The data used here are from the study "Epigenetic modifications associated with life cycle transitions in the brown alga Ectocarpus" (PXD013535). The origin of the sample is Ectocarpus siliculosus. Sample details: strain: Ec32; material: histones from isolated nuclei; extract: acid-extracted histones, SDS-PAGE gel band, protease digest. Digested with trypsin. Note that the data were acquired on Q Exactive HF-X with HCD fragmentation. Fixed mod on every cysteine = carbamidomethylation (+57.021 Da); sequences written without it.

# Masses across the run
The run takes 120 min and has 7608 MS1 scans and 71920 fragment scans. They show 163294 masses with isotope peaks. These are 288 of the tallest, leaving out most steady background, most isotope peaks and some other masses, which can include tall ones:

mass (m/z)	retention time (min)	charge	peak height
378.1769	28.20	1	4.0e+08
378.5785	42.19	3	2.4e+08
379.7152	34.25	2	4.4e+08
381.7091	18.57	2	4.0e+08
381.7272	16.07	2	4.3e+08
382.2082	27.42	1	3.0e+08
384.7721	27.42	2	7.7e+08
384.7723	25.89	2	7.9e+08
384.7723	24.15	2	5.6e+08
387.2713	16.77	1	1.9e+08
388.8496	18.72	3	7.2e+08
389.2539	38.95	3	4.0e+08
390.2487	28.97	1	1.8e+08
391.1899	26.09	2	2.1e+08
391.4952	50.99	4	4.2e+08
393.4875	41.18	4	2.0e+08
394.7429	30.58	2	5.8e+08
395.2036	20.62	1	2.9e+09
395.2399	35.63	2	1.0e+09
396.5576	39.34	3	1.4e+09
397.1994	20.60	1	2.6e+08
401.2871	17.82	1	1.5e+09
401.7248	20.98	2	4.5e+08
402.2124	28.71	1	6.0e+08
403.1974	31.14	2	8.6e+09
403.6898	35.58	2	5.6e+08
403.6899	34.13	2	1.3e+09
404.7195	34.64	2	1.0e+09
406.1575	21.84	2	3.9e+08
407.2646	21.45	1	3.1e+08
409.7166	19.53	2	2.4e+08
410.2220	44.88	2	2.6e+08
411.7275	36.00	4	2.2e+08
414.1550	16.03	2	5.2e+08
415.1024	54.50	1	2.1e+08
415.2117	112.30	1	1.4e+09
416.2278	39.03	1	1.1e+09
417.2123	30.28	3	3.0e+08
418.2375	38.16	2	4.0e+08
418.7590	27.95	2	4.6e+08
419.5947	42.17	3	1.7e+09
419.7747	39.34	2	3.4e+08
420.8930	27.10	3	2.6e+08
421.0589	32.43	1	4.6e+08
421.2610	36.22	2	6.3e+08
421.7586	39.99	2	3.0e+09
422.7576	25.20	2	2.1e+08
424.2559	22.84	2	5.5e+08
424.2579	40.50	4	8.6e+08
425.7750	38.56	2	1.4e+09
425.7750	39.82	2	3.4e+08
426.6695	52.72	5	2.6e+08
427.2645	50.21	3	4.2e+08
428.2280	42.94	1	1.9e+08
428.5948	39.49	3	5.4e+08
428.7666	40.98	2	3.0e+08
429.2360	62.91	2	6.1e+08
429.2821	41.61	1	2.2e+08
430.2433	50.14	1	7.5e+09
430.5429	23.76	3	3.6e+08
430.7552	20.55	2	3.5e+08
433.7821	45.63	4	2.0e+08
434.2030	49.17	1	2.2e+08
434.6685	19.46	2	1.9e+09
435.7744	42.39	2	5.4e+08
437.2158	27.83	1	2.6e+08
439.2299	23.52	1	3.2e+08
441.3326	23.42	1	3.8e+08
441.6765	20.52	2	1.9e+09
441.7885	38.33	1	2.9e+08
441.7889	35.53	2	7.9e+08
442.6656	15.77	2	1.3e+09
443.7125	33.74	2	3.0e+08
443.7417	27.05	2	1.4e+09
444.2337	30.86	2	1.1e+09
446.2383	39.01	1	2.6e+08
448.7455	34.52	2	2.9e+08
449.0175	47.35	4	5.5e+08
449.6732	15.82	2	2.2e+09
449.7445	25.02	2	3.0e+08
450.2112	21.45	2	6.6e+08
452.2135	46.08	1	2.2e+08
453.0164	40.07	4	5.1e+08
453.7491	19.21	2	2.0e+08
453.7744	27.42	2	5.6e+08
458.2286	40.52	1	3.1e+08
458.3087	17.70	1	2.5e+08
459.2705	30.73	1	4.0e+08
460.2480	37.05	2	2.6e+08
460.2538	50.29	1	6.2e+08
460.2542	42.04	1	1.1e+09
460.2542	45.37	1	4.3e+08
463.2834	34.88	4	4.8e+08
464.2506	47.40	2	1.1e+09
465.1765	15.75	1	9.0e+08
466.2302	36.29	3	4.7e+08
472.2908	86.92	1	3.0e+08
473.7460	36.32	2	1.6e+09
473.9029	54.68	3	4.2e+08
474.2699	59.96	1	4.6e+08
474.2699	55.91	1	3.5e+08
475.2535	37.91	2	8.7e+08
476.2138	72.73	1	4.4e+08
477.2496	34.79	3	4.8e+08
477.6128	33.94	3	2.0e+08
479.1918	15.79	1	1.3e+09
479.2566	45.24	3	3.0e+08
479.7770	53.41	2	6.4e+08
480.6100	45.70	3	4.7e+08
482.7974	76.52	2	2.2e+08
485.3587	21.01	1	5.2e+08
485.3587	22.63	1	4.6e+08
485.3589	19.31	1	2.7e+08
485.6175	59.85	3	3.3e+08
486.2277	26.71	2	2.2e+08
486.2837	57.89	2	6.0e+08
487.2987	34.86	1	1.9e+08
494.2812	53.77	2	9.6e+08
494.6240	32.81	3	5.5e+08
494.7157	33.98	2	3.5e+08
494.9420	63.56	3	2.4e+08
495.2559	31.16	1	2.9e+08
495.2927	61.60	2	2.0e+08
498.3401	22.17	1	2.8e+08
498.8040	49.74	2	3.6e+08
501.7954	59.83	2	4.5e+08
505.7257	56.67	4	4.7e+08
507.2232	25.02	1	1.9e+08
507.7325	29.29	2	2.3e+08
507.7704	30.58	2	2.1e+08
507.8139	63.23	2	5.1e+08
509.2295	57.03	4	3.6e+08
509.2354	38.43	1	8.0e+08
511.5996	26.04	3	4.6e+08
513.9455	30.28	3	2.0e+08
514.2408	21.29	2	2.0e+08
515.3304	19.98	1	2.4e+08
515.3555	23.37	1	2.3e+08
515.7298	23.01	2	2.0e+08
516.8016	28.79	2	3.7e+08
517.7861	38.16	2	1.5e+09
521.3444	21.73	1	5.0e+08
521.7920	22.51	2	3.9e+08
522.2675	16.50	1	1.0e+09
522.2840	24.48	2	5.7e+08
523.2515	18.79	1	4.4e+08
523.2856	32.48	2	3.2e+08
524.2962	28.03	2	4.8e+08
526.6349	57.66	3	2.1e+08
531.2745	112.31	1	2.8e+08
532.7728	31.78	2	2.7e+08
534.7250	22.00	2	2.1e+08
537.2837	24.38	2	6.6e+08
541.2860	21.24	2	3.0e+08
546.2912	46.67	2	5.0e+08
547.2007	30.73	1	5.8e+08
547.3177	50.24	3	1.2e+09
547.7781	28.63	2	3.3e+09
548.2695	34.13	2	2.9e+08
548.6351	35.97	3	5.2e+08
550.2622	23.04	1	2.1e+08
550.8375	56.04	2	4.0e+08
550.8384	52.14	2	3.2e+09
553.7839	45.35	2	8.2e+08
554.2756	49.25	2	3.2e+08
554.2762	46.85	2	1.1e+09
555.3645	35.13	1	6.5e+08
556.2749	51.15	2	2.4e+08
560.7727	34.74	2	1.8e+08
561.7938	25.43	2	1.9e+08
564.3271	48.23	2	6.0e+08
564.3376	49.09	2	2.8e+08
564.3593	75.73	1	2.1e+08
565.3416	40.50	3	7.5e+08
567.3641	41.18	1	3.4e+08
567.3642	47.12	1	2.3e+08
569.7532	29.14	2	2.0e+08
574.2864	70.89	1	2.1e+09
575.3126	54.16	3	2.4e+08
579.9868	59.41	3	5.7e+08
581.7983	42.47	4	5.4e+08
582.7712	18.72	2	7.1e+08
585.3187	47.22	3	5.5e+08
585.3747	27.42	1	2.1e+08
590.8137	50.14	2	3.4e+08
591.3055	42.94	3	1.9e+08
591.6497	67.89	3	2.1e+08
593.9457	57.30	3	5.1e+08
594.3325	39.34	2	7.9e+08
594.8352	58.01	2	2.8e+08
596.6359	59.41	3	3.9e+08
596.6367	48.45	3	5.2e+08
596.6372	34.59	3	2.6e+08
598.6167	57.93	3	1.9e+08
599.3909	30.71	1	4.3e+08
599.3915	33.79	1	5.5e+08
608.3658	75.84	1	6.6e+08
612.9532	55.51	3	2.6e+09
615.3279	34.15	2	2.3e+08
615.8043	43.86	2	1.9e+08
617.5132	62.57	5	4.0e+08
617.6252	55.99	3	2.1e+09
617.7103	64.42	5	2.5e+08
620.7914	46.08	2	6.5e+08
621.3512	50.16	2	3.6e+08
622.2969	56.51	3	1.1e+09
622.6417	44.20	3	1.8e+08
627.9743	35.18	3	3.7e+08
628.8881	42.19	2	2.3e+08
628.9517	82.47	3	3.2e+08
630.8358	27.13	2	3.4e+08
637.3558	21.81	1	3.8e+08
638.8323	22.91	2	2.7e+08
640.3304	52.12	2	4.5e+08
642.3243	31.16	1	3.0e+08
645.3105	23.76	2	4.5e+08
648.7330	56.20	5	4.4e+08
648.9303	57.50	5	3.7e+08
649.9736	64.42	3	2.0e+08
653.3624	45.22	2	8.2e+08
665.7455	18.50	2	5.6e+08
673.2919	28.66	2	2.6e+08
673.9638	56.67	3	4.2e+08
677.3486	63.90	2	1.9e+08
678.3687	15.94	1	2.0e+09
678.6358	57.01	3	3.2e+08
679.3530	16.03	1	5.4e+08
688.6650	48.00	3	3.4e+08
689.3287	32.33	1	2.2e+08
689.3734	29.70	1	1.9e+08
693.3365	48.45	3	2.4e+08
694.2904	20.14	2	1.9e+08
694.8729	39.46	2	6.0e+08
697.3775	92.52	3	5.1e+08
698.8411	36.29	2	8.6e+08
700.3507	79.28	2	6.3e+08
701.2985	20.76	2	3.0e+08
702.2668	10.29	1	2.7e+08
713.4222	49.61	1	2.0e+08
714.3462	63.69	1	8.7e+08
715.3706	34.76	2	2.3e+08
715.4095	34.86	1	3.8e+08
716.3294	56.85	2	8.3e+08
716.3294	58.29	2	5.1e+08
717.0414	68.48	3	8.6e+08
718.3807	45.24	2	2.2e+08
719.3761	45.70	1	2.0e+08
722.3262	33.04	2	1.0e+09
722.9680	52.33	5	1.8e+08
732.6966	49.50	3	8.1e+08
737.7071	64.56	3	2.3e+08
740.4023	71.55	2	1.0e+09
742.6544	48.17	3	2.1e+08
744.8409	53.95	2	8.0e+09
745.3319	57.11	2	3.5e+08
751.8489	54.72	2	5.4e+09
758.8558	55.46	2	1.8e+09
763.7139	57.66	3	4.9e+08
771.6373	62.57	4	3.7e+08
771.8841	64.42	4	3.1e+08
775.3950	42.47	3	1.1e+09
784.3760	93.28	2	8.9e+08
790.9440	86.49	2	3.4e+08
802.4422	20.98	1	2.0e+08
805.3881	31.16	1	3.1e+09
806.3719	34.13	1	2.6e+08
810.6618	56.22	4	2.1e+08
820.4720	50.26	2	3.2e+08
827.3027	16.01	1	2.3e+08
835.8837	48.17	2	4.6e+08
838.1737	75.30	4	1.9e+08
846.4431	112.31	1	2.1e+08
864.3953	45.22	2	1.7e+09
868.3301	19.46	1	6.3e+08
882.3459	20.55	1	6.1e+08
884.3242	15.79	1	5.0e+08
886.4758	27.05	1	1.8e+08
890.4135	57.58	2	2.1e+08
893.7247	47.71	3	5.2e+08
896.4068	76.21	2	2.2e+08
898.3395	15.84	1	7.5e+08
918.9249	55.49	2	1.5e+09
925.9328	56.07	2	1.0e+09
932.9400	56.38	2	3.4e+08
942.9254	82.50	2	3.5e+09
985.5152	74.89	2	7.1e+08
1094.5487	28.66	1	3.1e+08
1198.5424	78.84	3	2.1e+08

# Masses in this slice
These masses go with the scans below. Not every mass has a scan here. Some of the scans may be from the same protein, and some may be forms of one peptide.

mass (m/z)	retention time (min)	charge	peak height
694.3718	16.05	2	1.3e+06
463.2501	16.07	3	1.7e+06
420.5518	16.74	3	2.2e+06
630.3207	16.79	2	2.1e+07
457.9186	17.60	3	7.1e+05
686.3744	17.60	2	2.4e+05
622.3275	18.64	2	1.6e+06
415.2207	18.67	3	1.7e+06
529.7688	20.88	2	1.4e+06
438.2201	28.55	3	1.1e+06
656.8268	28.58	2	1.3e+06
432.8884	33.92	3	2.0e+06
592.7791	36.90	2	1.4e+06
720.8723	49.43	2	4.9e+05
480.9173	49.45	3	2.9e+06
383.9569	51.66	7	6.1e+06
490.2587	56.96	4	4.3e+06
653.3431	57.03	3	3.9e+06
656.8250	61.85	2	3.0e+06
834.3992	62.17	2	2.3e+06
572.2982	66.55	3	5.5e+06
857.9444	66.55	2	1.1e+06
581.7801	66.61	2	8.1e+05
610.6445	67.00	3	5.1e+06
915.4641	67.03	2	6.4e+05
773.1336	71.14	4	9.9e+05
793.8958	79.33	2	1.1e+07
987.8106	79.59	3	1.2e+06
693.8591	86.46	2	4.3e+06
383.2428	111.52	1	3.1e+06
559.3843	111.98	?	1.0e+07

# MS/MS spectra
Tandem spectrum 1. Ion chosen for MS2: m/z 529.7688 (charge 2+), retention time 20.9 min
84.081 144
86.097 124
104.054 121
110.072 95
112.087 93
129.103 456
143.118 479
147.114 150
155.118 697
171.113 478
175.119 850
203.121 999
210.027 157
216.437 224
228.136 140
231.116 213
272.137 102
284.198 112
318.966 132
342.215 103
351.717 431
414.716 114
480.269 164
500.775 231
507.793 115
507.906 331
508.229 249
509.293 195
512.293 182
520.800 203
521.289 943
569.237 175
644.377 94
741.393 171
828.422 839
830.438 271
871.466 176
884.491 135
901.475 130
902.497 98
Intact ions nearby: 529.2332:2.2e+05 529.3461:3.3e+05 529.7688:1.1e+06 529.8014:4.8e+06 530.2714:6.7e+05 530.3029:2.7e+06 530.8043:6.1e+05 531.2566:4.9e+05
Best match: VMSGGTHELK, probability 90%
Source protein: RNA-binding protein, putative (Esi_0208_0011, D7FQT7)
Annotation:
147.114,y(1)
741.393,y(7)
828.422,y(8)
414.716,y(8)^2
231.116,b(2)
129.103,y(1)-H2O
203.121,a(2)
84.081,K-NH3 immonium
86.097,L/I immonium
104.054,M immonium
110.072,H immonium

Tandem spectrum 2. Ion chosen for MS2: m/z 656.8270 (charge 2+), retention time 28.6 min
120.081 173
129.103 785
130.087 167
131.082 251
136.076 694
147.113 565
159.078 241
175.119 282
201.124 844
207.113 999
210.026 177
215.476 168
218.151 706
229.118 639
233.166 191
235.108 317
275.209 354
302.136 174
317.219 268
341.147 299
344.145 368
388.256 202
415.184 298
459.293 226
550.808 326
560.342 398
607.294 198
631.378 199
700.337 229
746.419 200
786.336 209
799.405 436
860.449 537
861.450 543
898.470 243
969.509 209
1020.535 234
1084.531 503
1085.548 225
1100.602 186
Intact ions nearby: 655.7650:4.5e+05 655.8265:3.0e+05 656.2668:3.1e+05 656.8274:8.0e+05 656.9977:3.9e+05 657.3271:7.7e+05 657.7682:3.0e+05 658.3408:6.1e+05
Best match: VEDAVVM(ox)YDKK, probability 99%
Source protein: RNA-binding protein, putative (Esi_0208_0011, D7FQT7)
Annotation:
147.113,y(1)
275.209,y(2)
700.337,y(5)
799.405,y(6)
898.470,y(7)
969.509,y(8)
1084.531,y(9)
607.294,y(10)^2
229.118,b(2)
344.145,b(3)
415.184,b(4)
129.103,y(1)-H2O
130.087,y(1)-NH3
1020.535,y(9)-CH4SO
201.124,a(2)
136.076,Y immonium

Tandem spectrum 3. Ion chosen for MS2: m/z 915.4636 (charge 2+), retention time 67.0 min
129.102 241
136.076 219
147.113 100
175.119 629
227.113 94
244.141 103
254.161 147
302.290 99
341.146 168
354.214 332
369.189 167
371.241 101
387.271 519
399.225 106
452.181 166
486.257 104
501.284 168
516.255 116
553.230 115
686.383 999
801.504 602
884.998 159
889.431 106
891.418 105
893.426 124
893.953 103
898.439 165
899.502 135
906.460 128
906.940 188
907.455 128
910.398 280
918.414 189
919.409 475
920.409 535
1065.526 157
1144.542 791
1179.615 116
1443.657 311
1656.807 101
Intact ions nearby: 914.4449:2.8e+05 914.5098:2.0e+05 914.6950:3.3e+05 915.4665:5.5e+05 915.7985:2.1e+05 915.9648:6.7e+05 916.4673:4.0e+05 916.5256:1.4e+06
Best match: SRGFGFITYDSPDIVR, probability 90%
Source protein: RNA-binding protein, putative (Esi_0208_0011, D7FQT7)
Annotation:
175.119,y(1)
387.271,y(3)
686.383,y(6)
1065.526,y(9)
244.141,b(2)
1144.542,b(10)
1443.657,b(13)
227.113,b(2)-NH3
906.460,p-H2O^2
136.076,Y immonium

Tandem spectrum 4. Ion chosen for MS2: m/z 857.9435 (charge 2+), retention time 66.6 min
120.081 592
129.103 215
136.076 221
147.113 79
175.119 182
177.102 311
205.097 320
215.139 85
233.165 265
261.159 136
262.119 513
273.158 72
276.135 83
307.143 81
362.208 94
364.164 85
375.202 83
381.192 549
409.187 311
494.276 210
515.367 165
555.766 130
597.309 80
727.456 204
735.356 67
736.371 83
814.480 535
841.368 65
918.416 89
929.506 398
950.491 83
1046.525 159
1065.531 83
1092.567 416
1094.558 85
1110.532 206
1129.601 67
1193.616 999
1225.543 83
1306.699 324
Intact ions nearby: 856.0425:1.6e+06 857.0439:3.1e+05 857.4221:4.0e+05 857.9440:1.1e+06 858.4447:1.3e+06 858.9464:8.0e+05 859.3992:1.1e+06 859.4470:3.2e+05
Best match: GFGFITYDSPDIVRK, probability 99%
Source protein: RNA-binding protein, putative (Esi_0208_0011, D7FQT7)
Annotation:
147.113,y(1)
515.367,y(4)
814.480,y(7)
929.506,y(8)
1092.567,y(9)
1193.616,y(10)
597.309,y(10)^2
1306.699,y(11)
205.097,b(2)
262.119,b(3)
409.187,b(4)
129.103,y(1)-H2O
177.102,a(2)
381.192,a(4)
215.139,internal-IT
233.165,internal-FI-CO
261.159,internal-FI
362.208,internal-FIT
120.081,F immonium
136.076,Y immonium

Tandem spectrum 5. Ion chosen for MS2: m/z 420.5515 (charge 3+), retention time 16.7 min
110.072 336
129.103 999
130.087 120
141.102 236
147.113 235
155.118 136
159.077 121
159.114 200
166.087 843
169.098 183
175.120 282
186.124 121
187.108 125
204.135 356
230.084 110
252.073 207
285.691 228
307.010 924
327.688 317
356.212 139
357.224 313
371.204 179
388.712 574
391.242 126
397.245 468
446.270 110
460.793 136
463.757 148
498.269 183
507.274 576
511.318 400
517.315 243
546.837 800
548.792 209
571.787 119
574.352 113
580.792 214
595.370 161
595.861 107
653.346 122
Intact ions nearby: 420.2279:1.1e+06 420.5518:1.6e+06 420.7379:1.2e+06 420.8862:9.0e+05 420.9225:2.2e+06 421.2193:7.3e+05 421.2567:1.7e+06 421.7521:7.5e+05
Best match: VM(ox)SGGTHELKGK, probability 99%
Source protein: RNA-binding protein, putative (Esi_0208_0011, D7FQT7)
Annotation:
147.113,y(1)
204.135,y(2)
574.352,y(5)
356.212,y(6)^2
463.757,y(9)^2
507.274,y(10)^2
580.792,y(11)^2
129.103,y(1)-H2O
130.087,y(1)-NH3
186.124,y(2)-H2O
187.108,y(2)-NH3
498.269,y(10)-H2O^2
548.792,y(11)-CH4SO^2
571.787,y(11)-H2O^2
110.072,H immonium

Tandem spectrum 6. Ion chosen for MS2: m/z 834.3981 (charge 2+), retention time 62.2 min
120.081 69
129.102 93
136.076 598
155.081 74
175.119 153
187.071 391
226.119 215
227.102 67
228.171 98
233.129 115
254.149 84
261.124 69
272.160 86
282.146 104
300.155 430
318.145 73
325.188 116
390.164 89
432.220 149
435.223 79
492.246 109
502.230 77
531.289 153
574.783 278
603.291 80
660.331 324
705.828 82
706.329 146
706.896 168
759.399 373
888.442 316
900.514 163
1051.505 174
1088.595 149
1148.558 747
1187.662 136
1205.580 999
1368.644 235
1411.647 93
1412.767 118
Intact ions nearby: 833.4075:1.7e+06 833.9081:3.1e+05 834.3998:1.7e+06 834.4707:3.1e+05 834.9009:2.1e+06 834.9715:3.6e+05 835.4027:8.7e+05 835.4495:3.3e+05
Best match: EGLYGPYEVEVQER, probability 99%
Source protein: Uncharacterized protein (Esi_0009_0177, D8LTU5)
Annotation:
175.119,y(1)
432.220,y(3)
531.289,y(4)
660.331,y(5)
759.399,y(6)
888.442,y(7)
1051.505,y(8)
1148.558,y(9)
574.783,y(9)^2
1205.580,y(10)
603.291,y(10)^2
1368.644,y(11)
187.071,b(2)
300.155,b(3)
282.146,b(3)-H2O
502.230,b(5)-H2O
272.160,a(3)
155.081,internal-GP
233.129,internal-PY-CO
261.124,internal-PY
318.145,internal-YGP
390.164,internal-PYE
136.076,Y immonium

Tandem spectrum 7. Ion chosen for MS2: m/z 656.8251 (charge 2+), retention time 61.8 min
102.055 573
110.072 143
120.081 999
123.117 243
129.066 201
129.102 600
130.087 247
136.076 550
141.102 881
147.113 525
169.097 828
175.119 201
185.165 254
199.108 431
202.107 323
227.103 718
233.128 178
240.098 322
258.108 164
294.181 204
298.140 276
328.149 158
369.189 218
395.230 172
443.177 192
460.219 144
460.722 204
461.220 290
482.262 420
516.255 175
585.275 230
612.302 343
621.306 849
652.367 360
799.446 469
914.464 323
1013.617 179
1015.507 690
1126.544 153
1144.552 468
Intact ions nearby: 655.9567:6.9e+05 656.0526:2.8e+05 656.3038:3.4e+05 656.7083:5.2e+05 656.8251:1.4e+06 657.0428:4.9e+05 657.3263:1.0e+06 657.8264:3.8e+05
Best match: APETDFGISTFK, probability 99%
Source protein: Uncharacterized protein (Esi_0009_0177, D8LTU5)
Annotation:
147.113,y(1)
294.181,y(2)
395.230,y(3)
482.262,y(4)
652.367,y(6)
914.464,y(8)
1015.507,y(9)
1144.552,y(10)
621.306,y(11)^2
169.097,b(2)
298.140,b(3)
129.102,y(1)-H2O
130.087,y(1)-NH3
1126.544,y(10)-H2O
612.302,y(11)-H2O^2
141.102,a(2)
199.108,internal-PE-CO
227.103,internal-PE
328.149,internal-PET
443.177,internal-PETD
102.055,E immonium
120.081,F immonium

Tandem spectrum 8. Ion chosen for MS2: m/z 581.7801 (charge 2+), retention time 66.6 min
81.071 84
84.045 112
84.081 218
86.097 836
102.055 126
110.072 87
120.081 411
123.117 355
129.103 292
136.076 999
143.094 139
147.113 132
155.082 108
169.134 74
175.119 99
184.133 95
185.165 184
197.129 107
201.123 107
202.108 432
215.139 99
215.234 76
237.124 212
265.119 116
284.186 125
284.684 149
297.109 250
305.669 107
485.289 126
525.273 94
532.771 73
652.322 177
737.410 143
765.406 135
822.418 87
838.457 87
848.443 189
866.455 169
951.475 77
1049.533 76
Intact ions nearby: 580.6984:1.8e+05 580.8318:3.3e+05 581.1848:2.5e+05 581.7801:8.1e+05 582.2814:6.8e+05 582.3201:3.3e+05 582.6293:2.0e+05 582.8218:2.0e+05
Best match: SRGFGFITYD, probability 65%
Source protein: RNA-binding protein, putative (Esi_0208_0011, D7FQT7), if the peptide is right
Annotation:
297.109,y(2)
652.322,b(6)
765.406,b(7)
866.455,b(8)
848.443,b(8)-H2O
737.410,a(7)
838.457,a(8)
197.129,internal-IT-H2O
215.139,internal-IT
237.124,internal-TY-CO
265.119,internal-TY
525.273,internal-FITY
86.097,L/I immonium
120.081,F immonium
136.076,Y immonium

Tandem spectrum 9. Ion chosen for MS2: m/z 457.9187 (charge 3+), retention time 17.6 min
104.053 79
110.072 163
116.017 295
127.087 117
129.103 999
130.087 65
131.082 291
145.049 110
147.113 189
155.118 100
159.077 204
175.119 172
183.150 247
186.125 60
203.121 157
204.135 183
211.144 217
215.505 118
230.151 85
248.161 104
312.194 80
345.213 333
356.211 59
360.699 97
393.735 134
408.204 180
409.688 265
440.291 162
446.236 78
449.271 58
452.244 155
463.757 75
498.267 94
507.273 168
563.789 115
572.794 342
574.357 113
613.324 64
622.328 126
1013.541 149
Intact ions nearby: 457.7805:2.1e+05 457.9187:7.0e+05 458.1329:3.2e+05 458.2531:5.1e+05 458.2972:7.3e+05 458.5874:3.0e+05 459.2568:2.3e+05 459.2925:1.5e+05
Relative to scan 5, this peptide measures about 112.10 Da heavier. Recurring here: that scan's y(1), y(2), y(5), y(6)^2, y(9)^2 and y(10)^2.
Best match: KVMSGGTHELKGK, probability 99%
Source protein: RNA-binding protein, putative (Esi_0208_0011, D7FQT7)
Annotation:
147.113,y(1)
204.135,y(2)
574.357,y(5)
356.211,y(6)^2
463.757,y(9)^2
1013.541,y(10)
507.273,y(10)^2
572.794,y(11)^2
622.328,y(12)^2
613.324,b(12)^2
129.103,y(1)-H2O
130.087,y(1)-NH3
186.125,y(2)-H2O
498.267,y(10)-H2O^2
563.789,y(11)-H2O^2
211.144,b(2)-NH3
452.244,p-NH3^3
104.053,M immonium
110.072,H immonium

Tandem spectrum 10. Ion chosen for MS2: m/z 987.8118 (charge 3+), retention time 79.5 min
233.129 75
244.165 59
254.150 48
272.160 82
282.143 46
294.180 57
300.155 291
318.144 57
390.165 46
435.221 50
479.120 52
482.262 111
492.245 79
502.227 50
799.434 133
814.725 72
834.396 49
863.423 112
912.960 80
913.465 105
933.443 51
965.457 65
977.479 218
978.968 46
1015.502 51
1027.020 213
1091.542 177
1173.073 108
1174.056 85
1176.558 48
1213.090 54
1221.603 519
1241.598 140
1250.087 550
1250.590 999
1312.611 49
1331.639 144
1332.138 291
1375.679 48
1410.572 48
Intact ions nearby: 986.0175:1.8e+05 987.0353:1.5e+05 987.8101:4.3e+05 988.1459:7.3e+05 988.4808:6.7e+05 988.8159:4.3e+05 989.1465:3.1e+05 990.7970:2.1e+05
Relative to scan 6, the neutral mass is about 1293.63 Da heavier. Recurring here: that scan's b(3). Shifted by that mass, divided by the ion's charge: that scan's y(9)^2 to 1221.603 (y(21)^2 here), y(10)^2 to 1250.087 (y(22)^2 here).
Best match: EGLYGPYEVEVQERAPETDFGISTFK, probability 99%
Source protein: Uncharacterized protein (Esi_0009_0177, D8LTU5)
Annotation:
294.180,y(2)
482.262,y(4)
799.434,y(7)
1015.502,y(9)
1241.598,y(11)
863.423,y(15)^2
912.960,y(16)^2
977.479,y(17)^2
1027.020,y(18)^2
1091.542,y(19)^2
1173.073,y(20)^2
1221.603,y(21)^2
1250.087,y(22)^2
1331.639,y(23)^2
300.155,b(3)
1213.090,y(21)-NH3^2
282.143,b(3)-H2O
502.227,b(5)-H2O
965.457,b(17)-NH3^2
272.160,a(3)
318.144,internal-YGP
390.165,internal-PYE
913.465,y(16)^2 M+1
1250.590,y(22)^2 M+1
1332.138,y(23)^2 M+1

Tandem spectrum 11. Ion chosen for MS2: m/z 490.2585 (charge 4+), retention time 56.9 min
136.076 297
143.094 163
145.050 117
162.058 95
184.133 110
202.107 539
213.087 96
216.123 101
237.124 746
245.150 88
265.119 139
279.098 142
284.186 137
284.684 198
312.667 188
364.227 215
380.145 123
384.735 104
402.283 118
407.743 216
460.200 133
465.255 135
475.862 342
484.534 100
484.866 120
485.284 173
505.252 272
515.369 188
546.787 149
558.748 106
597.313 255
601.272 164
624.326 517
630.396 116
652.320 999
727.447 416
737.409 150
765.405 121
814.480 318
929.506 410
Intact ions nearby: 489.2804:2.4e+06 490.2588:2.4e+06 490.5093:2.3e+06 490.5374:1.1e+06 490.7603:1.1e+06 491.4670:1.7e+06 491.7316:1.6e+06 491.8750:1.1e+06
Compared with scan 4, the neutral mass is about 243.13 Da heavier. The peaks in common include scan 4's y(4), y(7), y(8) and y(10)^2. Moved by the same mass: scan 4's b(3) to 505.252 (b(5) here), b(4) to 652.320 (b(6) here).
Best match: SRGFGFITYDSPDIVRK, probability 99%
Source protein: RNA-binding protein, putative (Esi_0208_0011, D7FQT7)
Annotation:
402.283,y(3)
515.369,y(4)
630.396,y(5)
727.447,y(6)
364.227,y(6)^2
814.480,y(7)
407.743,y(7)^2
929.506,y(8)
465.255,y(8)^2
546.787,y(9)^2
597.313,y(10)^2
505.252,b(5)
652.320,b(6)
765.405,b(7)
624.326,a(6)
737.409,a(7)
213.087,internal-PD
237.124,internal-TY-CO
265.119,internal-TY
279.098,internal-YD
380.145,internal-TYD
136.076,Y immonium

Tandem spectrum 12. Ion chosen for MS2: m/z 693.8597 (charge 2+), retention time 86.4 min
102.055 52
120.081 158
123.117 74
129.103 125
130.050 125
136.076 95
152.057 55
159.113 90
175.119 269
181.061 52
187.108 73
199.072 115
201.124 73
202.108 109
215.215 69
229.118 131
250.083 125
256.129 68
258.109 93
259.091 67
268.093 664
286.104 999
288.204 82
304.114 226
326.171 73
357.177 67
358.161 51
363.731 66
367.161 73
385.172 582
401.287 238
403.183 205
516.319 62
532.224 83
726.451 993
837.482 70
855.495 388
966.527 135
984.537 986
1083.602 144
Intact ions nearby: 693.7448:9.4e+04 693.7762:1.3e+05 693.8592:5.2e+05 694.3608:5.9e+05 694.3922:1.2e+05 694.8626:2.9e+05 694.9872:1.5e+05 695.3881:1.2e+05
Best match: (ac)-SSSVEEPLDLIR, probability 99%
Source protein: U6 snRNA-associated Sm-like protein LSm3 (LSm3, D7FXS6)
Annotation:
175.119,y(1)
288.204,y(2)
401.287,y(3)
516.319,y(4)
726.451,y(6)
363.731,y(6)^2
855.495,y(7)
984.537,y(8)
1083.602,y(9)
130.050,b(1)
304.114,b(3)
403.183,b(4)
532.224,b(5)
837.482,y(7)-H2O
966.527,y(8)-H2O
199.072,b(2)-H2O
286.104,b(3)-H2O
385.172,b(4)-H2O
102.055,a(1)
159.113,internal-SV-CO
187.108,internal-SV
201.124,internal-VE-CO
229.118,internal-VE
259.091,internal-EE
326.171,internal-PLD
358.161,internal-VEE

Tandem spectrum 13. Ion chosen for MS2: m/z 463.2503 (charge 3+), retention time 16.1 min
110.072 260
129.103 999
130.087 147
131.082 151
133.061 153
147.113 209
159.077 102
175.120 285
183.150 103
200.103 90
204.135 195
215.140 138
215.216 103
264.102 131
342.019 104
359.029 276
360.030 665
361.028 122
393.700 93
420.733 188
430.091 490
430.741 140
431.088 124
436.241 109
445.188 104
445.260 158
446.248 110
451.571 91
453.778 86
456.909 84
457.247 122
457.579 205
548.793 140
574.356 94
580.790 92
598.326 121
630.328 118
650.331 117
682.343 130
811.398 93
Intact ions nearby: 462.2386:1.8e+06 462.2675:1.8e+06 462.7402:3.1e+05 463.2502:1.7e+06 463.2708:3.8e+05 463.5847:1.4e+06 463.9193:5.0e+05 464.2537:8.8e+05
Against scan 9, this peptide measures about 15.99 Da heavier. The peaks in common include scan 9's y(1), y(2) and y(5). Shifted by that mass, divided by the ion's charge: that scan's y(11)^2 to 580.790, y(12)^2 to 630.328.
Best match: KVM(ox)SGGTHELKGK, probability 90%
Source protein: RNA-binding protein, putative (Esi_0208_0011, D7FQT7)
Annotation:
147.113,y(1)
204.135,y(2)
574.356,y(5)
580.790,y(11)^2
630.328,y(12)^2
129.103,y(1)-H2O
130.087,y(1)-NH3
548.793,y(11)-CH4SO^2
598.326,y(12)-CH4SO^2
457.247,p-H2O^3
457.579,p-NH3^3
110.072,H immonium

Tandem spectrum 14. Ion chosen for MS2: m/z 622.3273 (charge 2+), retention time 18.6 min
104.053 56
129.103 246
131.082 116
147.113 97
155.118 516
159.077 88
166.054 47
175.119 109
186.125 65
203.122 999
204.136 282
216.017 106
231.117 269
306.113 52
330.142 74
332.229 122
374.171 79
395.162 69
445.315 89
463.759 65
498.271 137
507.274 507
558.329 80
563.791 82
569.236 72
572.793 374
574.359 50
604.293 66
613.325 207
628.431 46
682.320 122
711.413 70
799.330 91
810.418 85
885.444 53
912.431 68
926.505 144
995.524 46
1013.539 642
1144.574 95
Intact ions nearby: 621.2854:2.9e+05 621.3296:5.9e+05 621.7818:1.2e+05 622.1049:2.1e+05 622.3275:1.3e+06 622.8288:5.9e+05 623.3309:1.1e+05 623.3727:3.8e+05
Compared with scan 5, the neutral mass is about 15.99 Da lighter. The peaks in common include that scan's y(1), y(2), y(5), y(9)^2 and y(10)^2. Shifted by that mass, divided by the ion's charge: scan 5's y(11)^2 to 572.793.
Best match: VMSGGTHELKGK, probability 99%
Source protein: RNA-binding protein, putative (Esi_0208_0011, D7FQT7)
Annotation:
147.113,y(1)
204.136,y(2)
332.229,y(3)
445.315,y(4)
574.359,y(5)
711.413,y(6)
926.505,y(9)
463.759,y(9)^2
1013.539,y(10)
507.274,y(10)^2
1144.574,y(11)
572.793,y(11)^2
231.117,b(2)
799.330,b(8)
912.431,b(9)
129.103,y(1)-H2O
186.125,y(2)-H2O
995.524,y(10)-H2O
498.271,y(10)-H2O^2
563.791,y(11)-H2O^2
203.122,a(2)
613.325,p-H2O^2
131.082,internal-GT-CO
159.077,internal-GT
104.053,M immonium

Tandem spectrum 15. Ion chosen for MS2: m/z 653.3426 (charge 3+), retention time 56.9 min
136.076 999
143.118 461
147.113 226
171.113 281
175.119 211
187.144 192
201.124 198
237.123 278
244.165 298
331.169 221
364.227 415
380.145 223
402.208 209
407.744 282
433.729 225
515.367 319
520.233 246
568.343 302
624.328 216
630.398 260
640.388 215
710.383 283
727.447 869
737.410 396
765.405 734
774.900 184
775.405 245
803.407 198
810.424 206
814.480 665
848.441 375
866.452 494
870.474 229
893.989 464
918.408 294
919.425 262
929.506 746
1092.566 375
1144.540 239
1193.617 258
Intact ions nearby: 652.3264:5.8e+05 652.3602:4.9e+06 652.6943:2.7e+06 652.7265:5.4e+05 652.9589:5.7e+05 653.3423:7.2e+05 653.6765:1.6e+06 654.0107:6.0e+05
The same neutral mass as scan 11, at another charge and at about the same time. Recurring here: that scan's b(7), y(4), y(5), y(6), y(6)^2, y(7), y(7)^2 and y(8).
Best match: SRGFGFITYDSPDIVRK, probability 99%
Source protein: RNA-binding protein, putative (Esi_0208_0011, D7FQT7)
Annotation:
147.113,y(1)
515.367,y(4)
630.398,y(5)
727.447,y(6)
364.227,y(6)^2
814.480,y(7)
407.744,y(7)^2
929.506,y(8)
1092.566,y(9)
1193.617,y(10)
624.328,y(16)^3
765.405,b(7)
866.452,b(8)
433.729,b(8)^2
1144.540,b(10)
848.441,b(8)-H2O
737.410,a(7)
380.145,internal-TYD
136.076,Y immonium

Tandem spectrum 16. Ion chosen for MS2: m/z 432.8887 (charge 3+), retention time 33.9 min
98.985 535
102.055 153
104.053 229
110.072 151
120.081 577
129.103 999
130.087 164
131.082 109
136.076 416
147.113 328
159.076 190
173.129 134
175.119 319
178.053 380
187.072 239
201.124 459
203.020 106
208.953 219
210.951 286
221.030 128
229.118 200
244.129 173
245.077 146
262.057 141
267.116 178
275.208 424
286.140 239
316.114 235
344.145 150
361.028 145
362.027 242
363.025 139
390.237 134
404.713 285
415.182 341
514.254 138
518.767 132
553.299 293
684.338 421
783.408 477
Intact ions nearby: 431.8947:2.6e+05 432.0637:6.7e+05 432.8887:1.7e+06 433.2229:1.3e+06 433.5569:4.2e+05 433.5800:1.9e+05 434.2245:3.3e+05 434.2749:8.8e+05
Compared with scan 2, this peptide measures about 16.00 Da lighter. Recurring here: scan 2's b(2), b(3), b(4), y(1) and y(2). Shifted by that mass: that scan's y(5) to 684.338, y(6) to 783.408.
Best match: VEDAVVMYDKK, probability 99%
Source protein: RNA-binding protein, putative (Esi_0208_0011, D7FQT7)
Annotation:
147.113,y(1)
275.208,y(2)
390.237,y(3)
553.299,y(4)
684.338,y(5)
783.408,y(6)
229.118,b(2)
344.145,b(3)
415.182,b(4)
514.254,b(5)
129.103,y(1)-H2O
130.087,y(1)-NH3
201.124,a(2)
286.140,internal-DAV
316.114,internal-EDA
102.055,E immonium
104.053,M immonium
136.076,Y immonium

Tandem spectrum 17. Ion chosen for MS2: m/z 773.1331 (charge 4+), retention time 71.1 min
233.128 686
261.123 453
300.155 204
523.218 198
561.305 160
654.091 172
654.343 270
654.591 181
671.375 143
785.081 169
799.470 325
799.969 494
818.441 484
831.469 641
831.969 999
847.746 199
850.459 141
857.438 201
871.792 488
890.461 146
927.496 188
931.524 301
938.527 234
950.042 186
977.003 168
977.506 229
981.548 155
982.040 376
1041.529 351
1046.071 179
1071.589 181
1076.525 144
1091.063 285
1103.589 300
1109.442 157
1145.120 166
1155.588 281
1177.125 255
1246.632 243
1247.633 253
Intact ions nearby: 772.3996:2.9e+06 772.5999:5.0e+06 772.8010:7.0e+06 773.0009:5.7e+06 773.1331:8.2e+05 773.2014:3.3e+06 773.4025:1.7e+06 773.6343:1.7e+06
Relative to scan 10, this peptide measures about 128.09 Da heavier. Shared peaks include scan 10's b(3). Shifted by that mass, divided by the ion's charge: that scan's y(16)^2 to 977.003 (y(17)^2 here), y(17)^2 to 1041.529 (y(18)^2 here), y(18)^2 to 1091.063 (y(19)^2 here), y(19)^2 to 1155.588 (y(20)^2 here).
Best match: EGLYGPYEVEVQERAPETDFGISTFKK, probability 60%
Source protein: Uncharacterized protein (Esi_0009_0177, D8LTU5), if the peptide is right
Annotation:
977.003,y(17)^2
1041.529,y(18)^2
1091.063,y(19)^2
1155.588,y(20)^2
857.438,y(22)^3
300.155,b(3)
977.506,y(17)^2 M+1

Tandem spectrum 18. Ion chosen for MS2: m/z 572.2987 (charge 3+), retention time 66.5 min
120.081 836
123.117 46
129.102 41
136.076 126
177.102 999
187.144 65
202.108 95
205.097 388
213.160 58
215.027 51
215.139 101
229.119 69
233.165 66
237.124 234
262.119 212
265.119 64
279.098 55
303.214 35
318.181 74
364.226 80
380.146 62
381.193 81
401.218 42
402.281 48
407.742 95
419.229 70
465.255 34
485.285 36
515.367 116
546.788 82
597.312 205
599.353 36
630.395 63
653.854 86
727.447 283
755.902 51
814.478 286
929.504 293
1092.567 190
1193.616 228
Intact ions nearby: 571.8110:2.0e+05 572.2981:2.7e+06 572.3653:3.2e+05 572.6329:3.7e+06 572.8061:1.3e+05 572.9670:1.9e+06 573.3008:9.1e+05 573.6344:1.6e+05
Same neutral mass as scan 4, in a different charge state and at about the same time. The peaks in common include that scan's b(2), b(3), y(4), y(7), y(8), y(9), y(10) and y(10)^2.
Best match: GFGFITYDSPDIVRK, probability 99%
Source protein: RNA-binding protein, putative (Esi_0208_0011, D7FQT7)
Annotation:
303.214,y(2)
402.281,y(3)
515.367,y(4)
630.395,y(5)
727.447,y(6)
364.226,y(6)^2
814.478,y(7)
407.742,y(7)^2
929.504,y(8)
465.255,y(8)^2
1092.567,y(9)
546.788,y(9)^2
1193.616,y(10)
597.312,y(10)^2
653.854,y(11)^2
755.902,y(13)^2
205.097,b(2)
262.119,b(3)
129.102,y(1)-H2O
177.102,a(2)
187.144,internal-IT-CO
213.160,internal-IV
215.139,internal-IT
229.119,internal-DI
237.124,internal-TY-CO
265.119,internal-TY
279.098,internal-YD
318.181,internal-GFI
380.146,internal-TYD
419.229,internal-GFIT
120.081,F immonium
136.076,Y immonium

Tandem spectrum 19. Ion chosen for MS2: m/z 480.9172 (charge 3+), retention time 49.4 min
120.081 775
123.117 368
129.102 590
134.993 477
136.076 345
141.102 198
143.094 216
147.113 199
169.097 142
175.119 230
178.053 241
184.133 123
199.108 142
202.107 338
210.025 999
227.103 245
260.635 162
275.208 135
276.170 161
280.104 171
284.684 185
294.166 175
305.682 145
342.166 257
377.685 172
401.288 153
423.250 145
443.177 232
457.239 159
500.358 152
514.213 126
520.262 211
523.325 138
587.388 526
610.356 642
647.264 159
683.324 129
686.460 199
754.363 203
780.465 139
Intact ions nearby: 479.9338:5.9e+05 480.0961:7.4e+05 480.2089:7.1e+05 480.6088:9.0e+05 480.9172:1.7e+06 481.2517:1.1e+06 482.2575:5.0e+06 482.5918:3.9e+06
Compared with scan 7, the neutral mass is about 128.09 Da heavier. The peaks in common include that scan's b(2) and y(1). Shifted by that mass: scan 7's y(3) to 523.325 (y(4) here), y(4) to 610.356 (y(5) here), y(6) to 780.465 (y(7) here).
Best match: APETDFGISTFKK, probability 99%
Source protein: Uncharacterized protein (Esi_0009_0177, D8LTU5)
Annotation:
147.113,y(1)
275.208,y(2)
523.325,y(4)
610.356,y(5)
305.682,y(5)^2
780.465,y(7)
457.239,y(12)^3
169.097,b(2)
514.213,b(5)
129.102,y(1)-H2O
141.102,a(2)
443.177,internal-PETD
647.264,internal-PETDFG
120.081,F immonium
Apparently also in the isolation window: RHPEYAVSVLLR, charge 3, m/z 480.61; its peaks: y(1) 175.119, b(2) 294.166, y(3) 401.288, y(4) 500.358, b(4) 520.262, y(5) 587.388, b(5) 683.324, y(6) 686.460, b(6) 754.363

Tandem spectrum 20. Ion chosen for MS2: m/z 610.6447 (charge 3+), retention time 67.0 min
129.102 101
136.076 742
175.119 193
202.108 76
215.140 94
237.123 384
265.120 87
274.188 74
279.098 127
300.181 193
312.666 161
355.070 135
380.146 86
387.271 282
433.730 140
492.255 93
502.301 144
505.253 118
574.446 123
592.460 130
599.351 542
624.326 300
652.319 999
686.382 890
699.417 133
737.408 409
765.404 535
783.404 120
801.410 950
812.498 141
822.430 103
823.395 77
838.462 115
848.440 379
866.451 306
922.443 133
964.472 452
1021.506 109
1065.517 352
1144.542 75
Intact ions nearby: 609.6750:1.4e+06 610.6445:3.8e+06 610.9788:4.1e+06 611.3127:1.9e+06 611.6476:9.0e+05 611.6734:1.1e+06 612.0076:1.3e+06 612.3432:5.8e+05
Same neutral mass as scan 3, at another charge and at about the same time. Shared peaks include scan 3's b(10), y(1), y(3), y(6) and y(9).
Best match: SRGFGFITYDSPDIVR, probability 99%
Source protein: RNA-binding protein, putative (Esi_0208_0011, D7FQT7)
Annotation:
175.119,y(1)
274.188,y(2)
387.271,y(3)
502.301,y(4)
599.351,y(5)
300.181,y(5)^2
686.382,y(6)
801.410,y(7)
964.472,y(8)
1065.517,y(9)
505.253,b(5)
652.319,b(6)
765.404,b(7)
866.451,b(8)
433.730,b(8)^2
1144.542,b(10)
783.404,y(7)-H2O
848.440,b(8)-H2O
624.326,a(6)
737.408,a(7)
838.462,a(8)
215.140,internal-IT
237.123,internal-TY-CO
265.120,internal-TY
279.098,internal-YD
380.146,internal-TYD
136.076,Y immonium

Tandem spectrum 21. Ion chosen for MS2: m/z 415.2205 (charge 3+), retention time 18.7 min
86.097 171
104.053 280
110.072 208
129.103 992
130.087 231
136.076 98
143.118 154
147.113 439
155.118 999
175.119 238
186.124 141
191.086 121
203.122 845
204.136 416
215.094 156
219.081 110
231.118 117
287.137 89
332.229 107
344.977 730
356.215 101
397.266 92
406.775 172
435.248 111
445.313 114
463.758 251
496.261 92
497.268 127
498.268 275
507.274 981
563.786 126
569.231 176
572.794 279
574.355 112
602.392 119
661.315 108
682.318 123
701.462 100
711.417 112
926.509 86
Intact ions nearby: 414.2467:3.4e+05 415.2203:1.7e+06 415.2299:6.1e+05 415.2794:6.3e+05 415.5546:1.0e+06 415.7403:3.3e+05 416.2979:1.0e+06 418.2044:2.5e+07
Same neutral mass as scan 14, at another charge and at about the same time. The peaks in common include that scan's y(3), y(4), y(5), y(6), y(9), y(9)^2, y(10)^2 and y(11)^2.
Best match: VMSGGTHELKGK, probability 99%
Source protein: RNA-binding protein, putative (Esi_0208_0011, D7FQT7)
Annotation:
147.113,y(1)
204.136,y(2)
332.229,y(3)
445.313,y(4)
574.355,y(5)
711.417,y(6)
356.215,y(6)^2
435.248,y(8)^2
926.509,y(9)
463.758,y(9)^2
507.274,y(10)^2
572.794,y(11)^2
231.118,b(2)
129.103,y(1)-H2O
130.087,y(1)-NH3
186.124,y(2)-H2O
498.268,y(10)-H2O^2
563.786,y(11)-H2O^2
203.122,a(2)
191.086,internal-MS-CO
219.081,internal-MS
86.097,L/I immonium
104.053,M immonium
110.072,H immonium

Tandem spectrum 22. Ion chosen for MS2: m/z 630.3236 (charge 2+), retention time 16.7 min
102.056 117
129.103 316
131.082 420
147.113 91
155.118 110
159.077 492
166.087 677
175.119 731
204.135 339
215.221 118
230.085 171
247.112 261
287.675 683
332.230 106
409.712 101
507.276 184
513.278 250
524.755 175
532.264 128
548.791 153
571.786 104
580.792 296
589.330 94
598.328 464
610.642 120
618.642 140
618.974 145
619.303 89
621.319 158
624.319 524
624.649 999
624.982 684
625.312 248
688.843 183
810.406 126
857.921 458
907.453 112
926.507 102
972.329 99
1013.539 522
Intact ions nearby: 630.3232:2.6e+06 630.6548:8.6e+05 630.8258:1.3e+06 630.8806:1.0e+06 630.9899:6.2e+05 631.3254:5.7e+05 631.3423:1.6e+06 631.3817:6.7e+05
Same neutral mass as scan 5, in a different charge state and at about the same time. The peaks in common include that scan's y(1), y(2), y(10)^2 and y(11)^2.
Best match: VM(ox)SGGTHELKGK, probability 99%
Source protein: RNA-binding protein, putative (Esi_0208_0011, D7FQT7)
Annotation:
147.113,y(1)
204.135,y(2)
332.230,y(3)
926.507,y(9)
1013.539,y(10)
507.276,y(10)^2
580.792,y(11)^2
247.112,b(2)
129.103,y(1)-H2O
548.791,y(11)-CH4SO^2
571.786,y(11)-H2O^2
598.328,p-CH4SO^2
621.319,p-H2O^2
102.056,E immonium

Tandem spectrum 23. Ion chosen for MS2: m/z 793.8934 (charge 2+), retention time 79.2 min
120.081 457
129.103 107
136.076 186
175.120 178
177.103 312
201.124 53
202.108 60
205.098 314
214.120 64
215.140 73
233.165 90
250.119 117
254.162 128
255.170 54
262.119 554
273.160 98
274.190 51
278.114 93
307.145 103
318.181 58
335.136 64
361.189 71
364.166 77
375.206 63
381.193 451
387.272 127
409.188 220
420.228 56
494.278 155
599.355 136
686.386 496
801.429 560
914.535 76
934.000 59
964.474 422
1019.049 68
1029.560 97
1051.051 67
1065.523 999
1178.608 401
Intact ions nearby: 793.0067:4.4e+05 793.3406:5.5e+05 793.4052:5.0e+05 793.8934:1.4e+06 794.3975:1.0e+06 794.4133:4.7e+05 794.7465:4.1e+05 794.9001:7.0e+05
Against scan 4, the neutral mass is about 128.10 Da lighter. Shared peaks include that scan's b(2), b(3) and b(4). Moved by the same mass: scan 4's y(4) to 387.272 (y(3) here), y(7) to 686.386 (y(6) here), y(9) to 964.474 (y(8) here), y(10) to 1065.523 (y(9) here), y(11) to 1178.608 (y(10) here).
Best match: GFGFITYDSPDIVR, probability 99%
Source protein: RNA-binding protein, putative (Esi_0208_0011, D7FQT7)
Annotation:
175.120,y(1)
274.190,y(2)
387.272,y(3)
599.355,y(5)
686.386,y(6)
964.474,y(8)
1065.523,y(9)
1178.608,y(10)
205.098,b(2)
262.119,b(3)
409.188,b(4)
177.103,a(2)
381.193,a(4)
215.140,internal-IT
318.181,internal-GFI
120.081,F immonium
136.076,Y immonium

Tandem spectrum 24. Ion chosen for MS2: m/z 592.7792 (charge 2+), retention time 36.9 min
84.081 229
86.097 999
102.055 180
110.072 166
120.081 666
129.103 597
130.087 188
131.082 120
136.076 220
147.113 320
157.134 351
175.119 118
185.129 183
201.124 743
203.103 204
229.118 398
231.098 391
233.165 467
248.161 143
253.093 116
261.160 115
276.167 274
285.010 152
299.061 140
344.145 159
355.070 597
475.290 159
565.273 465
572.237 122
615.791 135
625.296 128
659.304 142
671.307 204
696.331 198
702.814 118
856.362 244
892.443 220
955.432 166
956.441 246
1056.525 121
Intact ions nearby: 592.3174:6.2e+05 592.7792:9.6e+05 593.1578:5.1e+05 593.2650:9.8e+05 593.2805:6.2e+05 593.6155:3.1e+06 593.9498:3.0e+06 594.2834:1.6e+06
Compared with scan 2, this peptide measures about 128.10 Da lighter. The peaks in common include scan 2's b(2), b(3) and y(1). Shifted by that mass: scan 2's y(5) to 572.237 (y(4) here), y(6) to 671.307 (y(5) here), y(9) to 956.441 (y(8) here).
Best match: VEDAVVM(ox)YDK, probability 99%
Source protein: RNA-binding protein, putative (Esi_0208_0011, D7FQT7)
Annotation:
147.113,y(1)
572.237,y(4)
671.307,y(5)
956.441,y(8)
229.118,b(2)
344.145,b(3)
129.103,y(1)-H2O
130.087,y(1)-NH3
892.443,y(8)-CH4SO
201.124,a(2)
84.081,K-NH3 immonium
102.055,E immonium
136.076,Y immonium
Apparently also in the isolation window: TEVCAFSDTR, charge 2, m/z 593.26; its peaks: y(1) 175.119, b(2) 231.098, y(2) 276.167, y(5) 625.296, y(6) 696.331, y(7) 856.362, y(8) 955.432

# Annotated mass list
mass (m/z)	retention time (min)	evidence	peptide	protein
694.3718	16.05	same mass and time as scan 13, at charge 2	KVM(ox)SGGTHELKGK	RNA-binding protein, putative (D7FQT7)
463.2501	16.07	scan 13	KVM(ox)SGGTHELKGK	RNA-binding protein, putative (D7FQT7)
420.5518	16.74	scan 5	VM(ox)SGGTHELKGK	RNA-binding protein, putative (D7FQT7)
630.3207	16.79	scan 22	VM(ox)SGGTHELKGK	RNA-binding protein, putative (D7FQT7)
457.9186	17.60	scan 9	KVMSGGTHELKGK	RNA-binding protein, putative (D7FQT7)
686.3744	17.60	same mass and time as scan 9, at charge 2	KVMSGGTHELKGK	RNA-binding protein, putative (D7FQT7)
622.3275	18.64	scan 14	VMSGGTHELKGK	RNA-binding protein, putative (D7FQT7)
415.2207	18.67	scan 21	VMSGGTHELKGK	RNA-binding protein, putative (D7FQT7)
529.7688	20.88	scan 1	VMSGGTHELK	RNA-binding protein, putative (D7FQT7)
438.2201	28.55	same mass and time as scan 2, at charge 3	VEDAVVM(ox)YDKK	RNA-binding protein, putative (D7FQT7)
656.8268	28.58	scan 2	VEDAVVM(ox)YDKK	RNA-binding protein, putative (D7FQT7)
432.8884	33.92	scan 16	VEDAVVMYDKK	RNA-binding protein, putative (D7FQT7)
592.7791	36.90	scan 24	VEDAVVM(ox)YDK	RNA-binding protein, putative (D7FQT7)
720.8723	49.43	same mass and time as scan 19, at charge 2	APETDFGISTFKK	Uncharacterized protein (D8LTU5)
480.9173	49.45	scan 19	APETDFGISTFKK	Uncharacterized protein (D8LTU5)
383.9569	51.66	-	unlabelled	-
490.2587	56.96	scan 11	SRGFGFITYDSPDIVRK	RNA-binding protein, putative (D7FQT7)
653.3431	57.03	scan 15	SRGFGFITYDSPDIVRK	RNA-binding protein, putative (D7FQT7)
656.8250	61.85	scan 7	APETDFGISTFK	Uncharacterized protein (D8LTU5)
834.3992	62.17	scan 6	EGLYGPYEVEVQER	Uncharacterized protein (D8LTU5)
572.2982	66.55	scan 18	GFGFITYDSPDIVRK	RNA-binding protein, putative (D7FQT7)
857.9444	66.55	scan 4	GFGFITYDSPDIVRK	RNA-binding protein, putative (D7FQT7)
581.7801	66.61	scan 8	SRGFGFITYD (uncertain)	RNA-binding protein, putative (D7FQT7), if the peptide is right
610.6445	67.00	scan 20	SRGFGFITYDSPDIVR	RNA-binding protein, putative (D7FQT7)
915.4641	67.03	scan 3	SRGFGFITYDSPDIVR	RNA-binding protein, putative (D7FQT7)
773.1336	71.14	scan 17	EGLYGPYEVEVQERAPETDFGISTFKK (uncertain)	Uncharacterized protein (D8LTU5), if the peptide is right
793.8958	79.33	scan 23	GFGFITYDSPDIVR	RNA-binding protein, putative (D7FQT7)
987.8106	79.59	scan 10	EGLYGPYEVEVQERAPETDFGISTFK	Uncharacterized protein (D8LTU5)
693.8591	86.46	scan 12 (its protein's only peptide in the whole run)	(ac)-SSSVEEPLDLIR	LSm3 (rests on one peptide)
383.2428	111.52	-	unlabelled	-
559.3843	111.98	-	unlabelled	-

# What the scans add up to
- Scans 1, 2, 3, 4, 5, 9, 11, 13, 14, 15, 16, 18, 20, 21, 22, 23 and 24: 9 peptides of RNA-binding protein, putative (Esi_0208_0011, D7FQT7). These scans cover residues 201-211 and 215-243 of its 462 residues. Scan 8 may belong here too.
- Scans 6, 7, 10 and 19: 4 peptides of Uncharacterized protein (Esi_0009_0177, D8LTU5). These scans cover residues 91-117 of its 159 residues. Scan 17 may belong here too.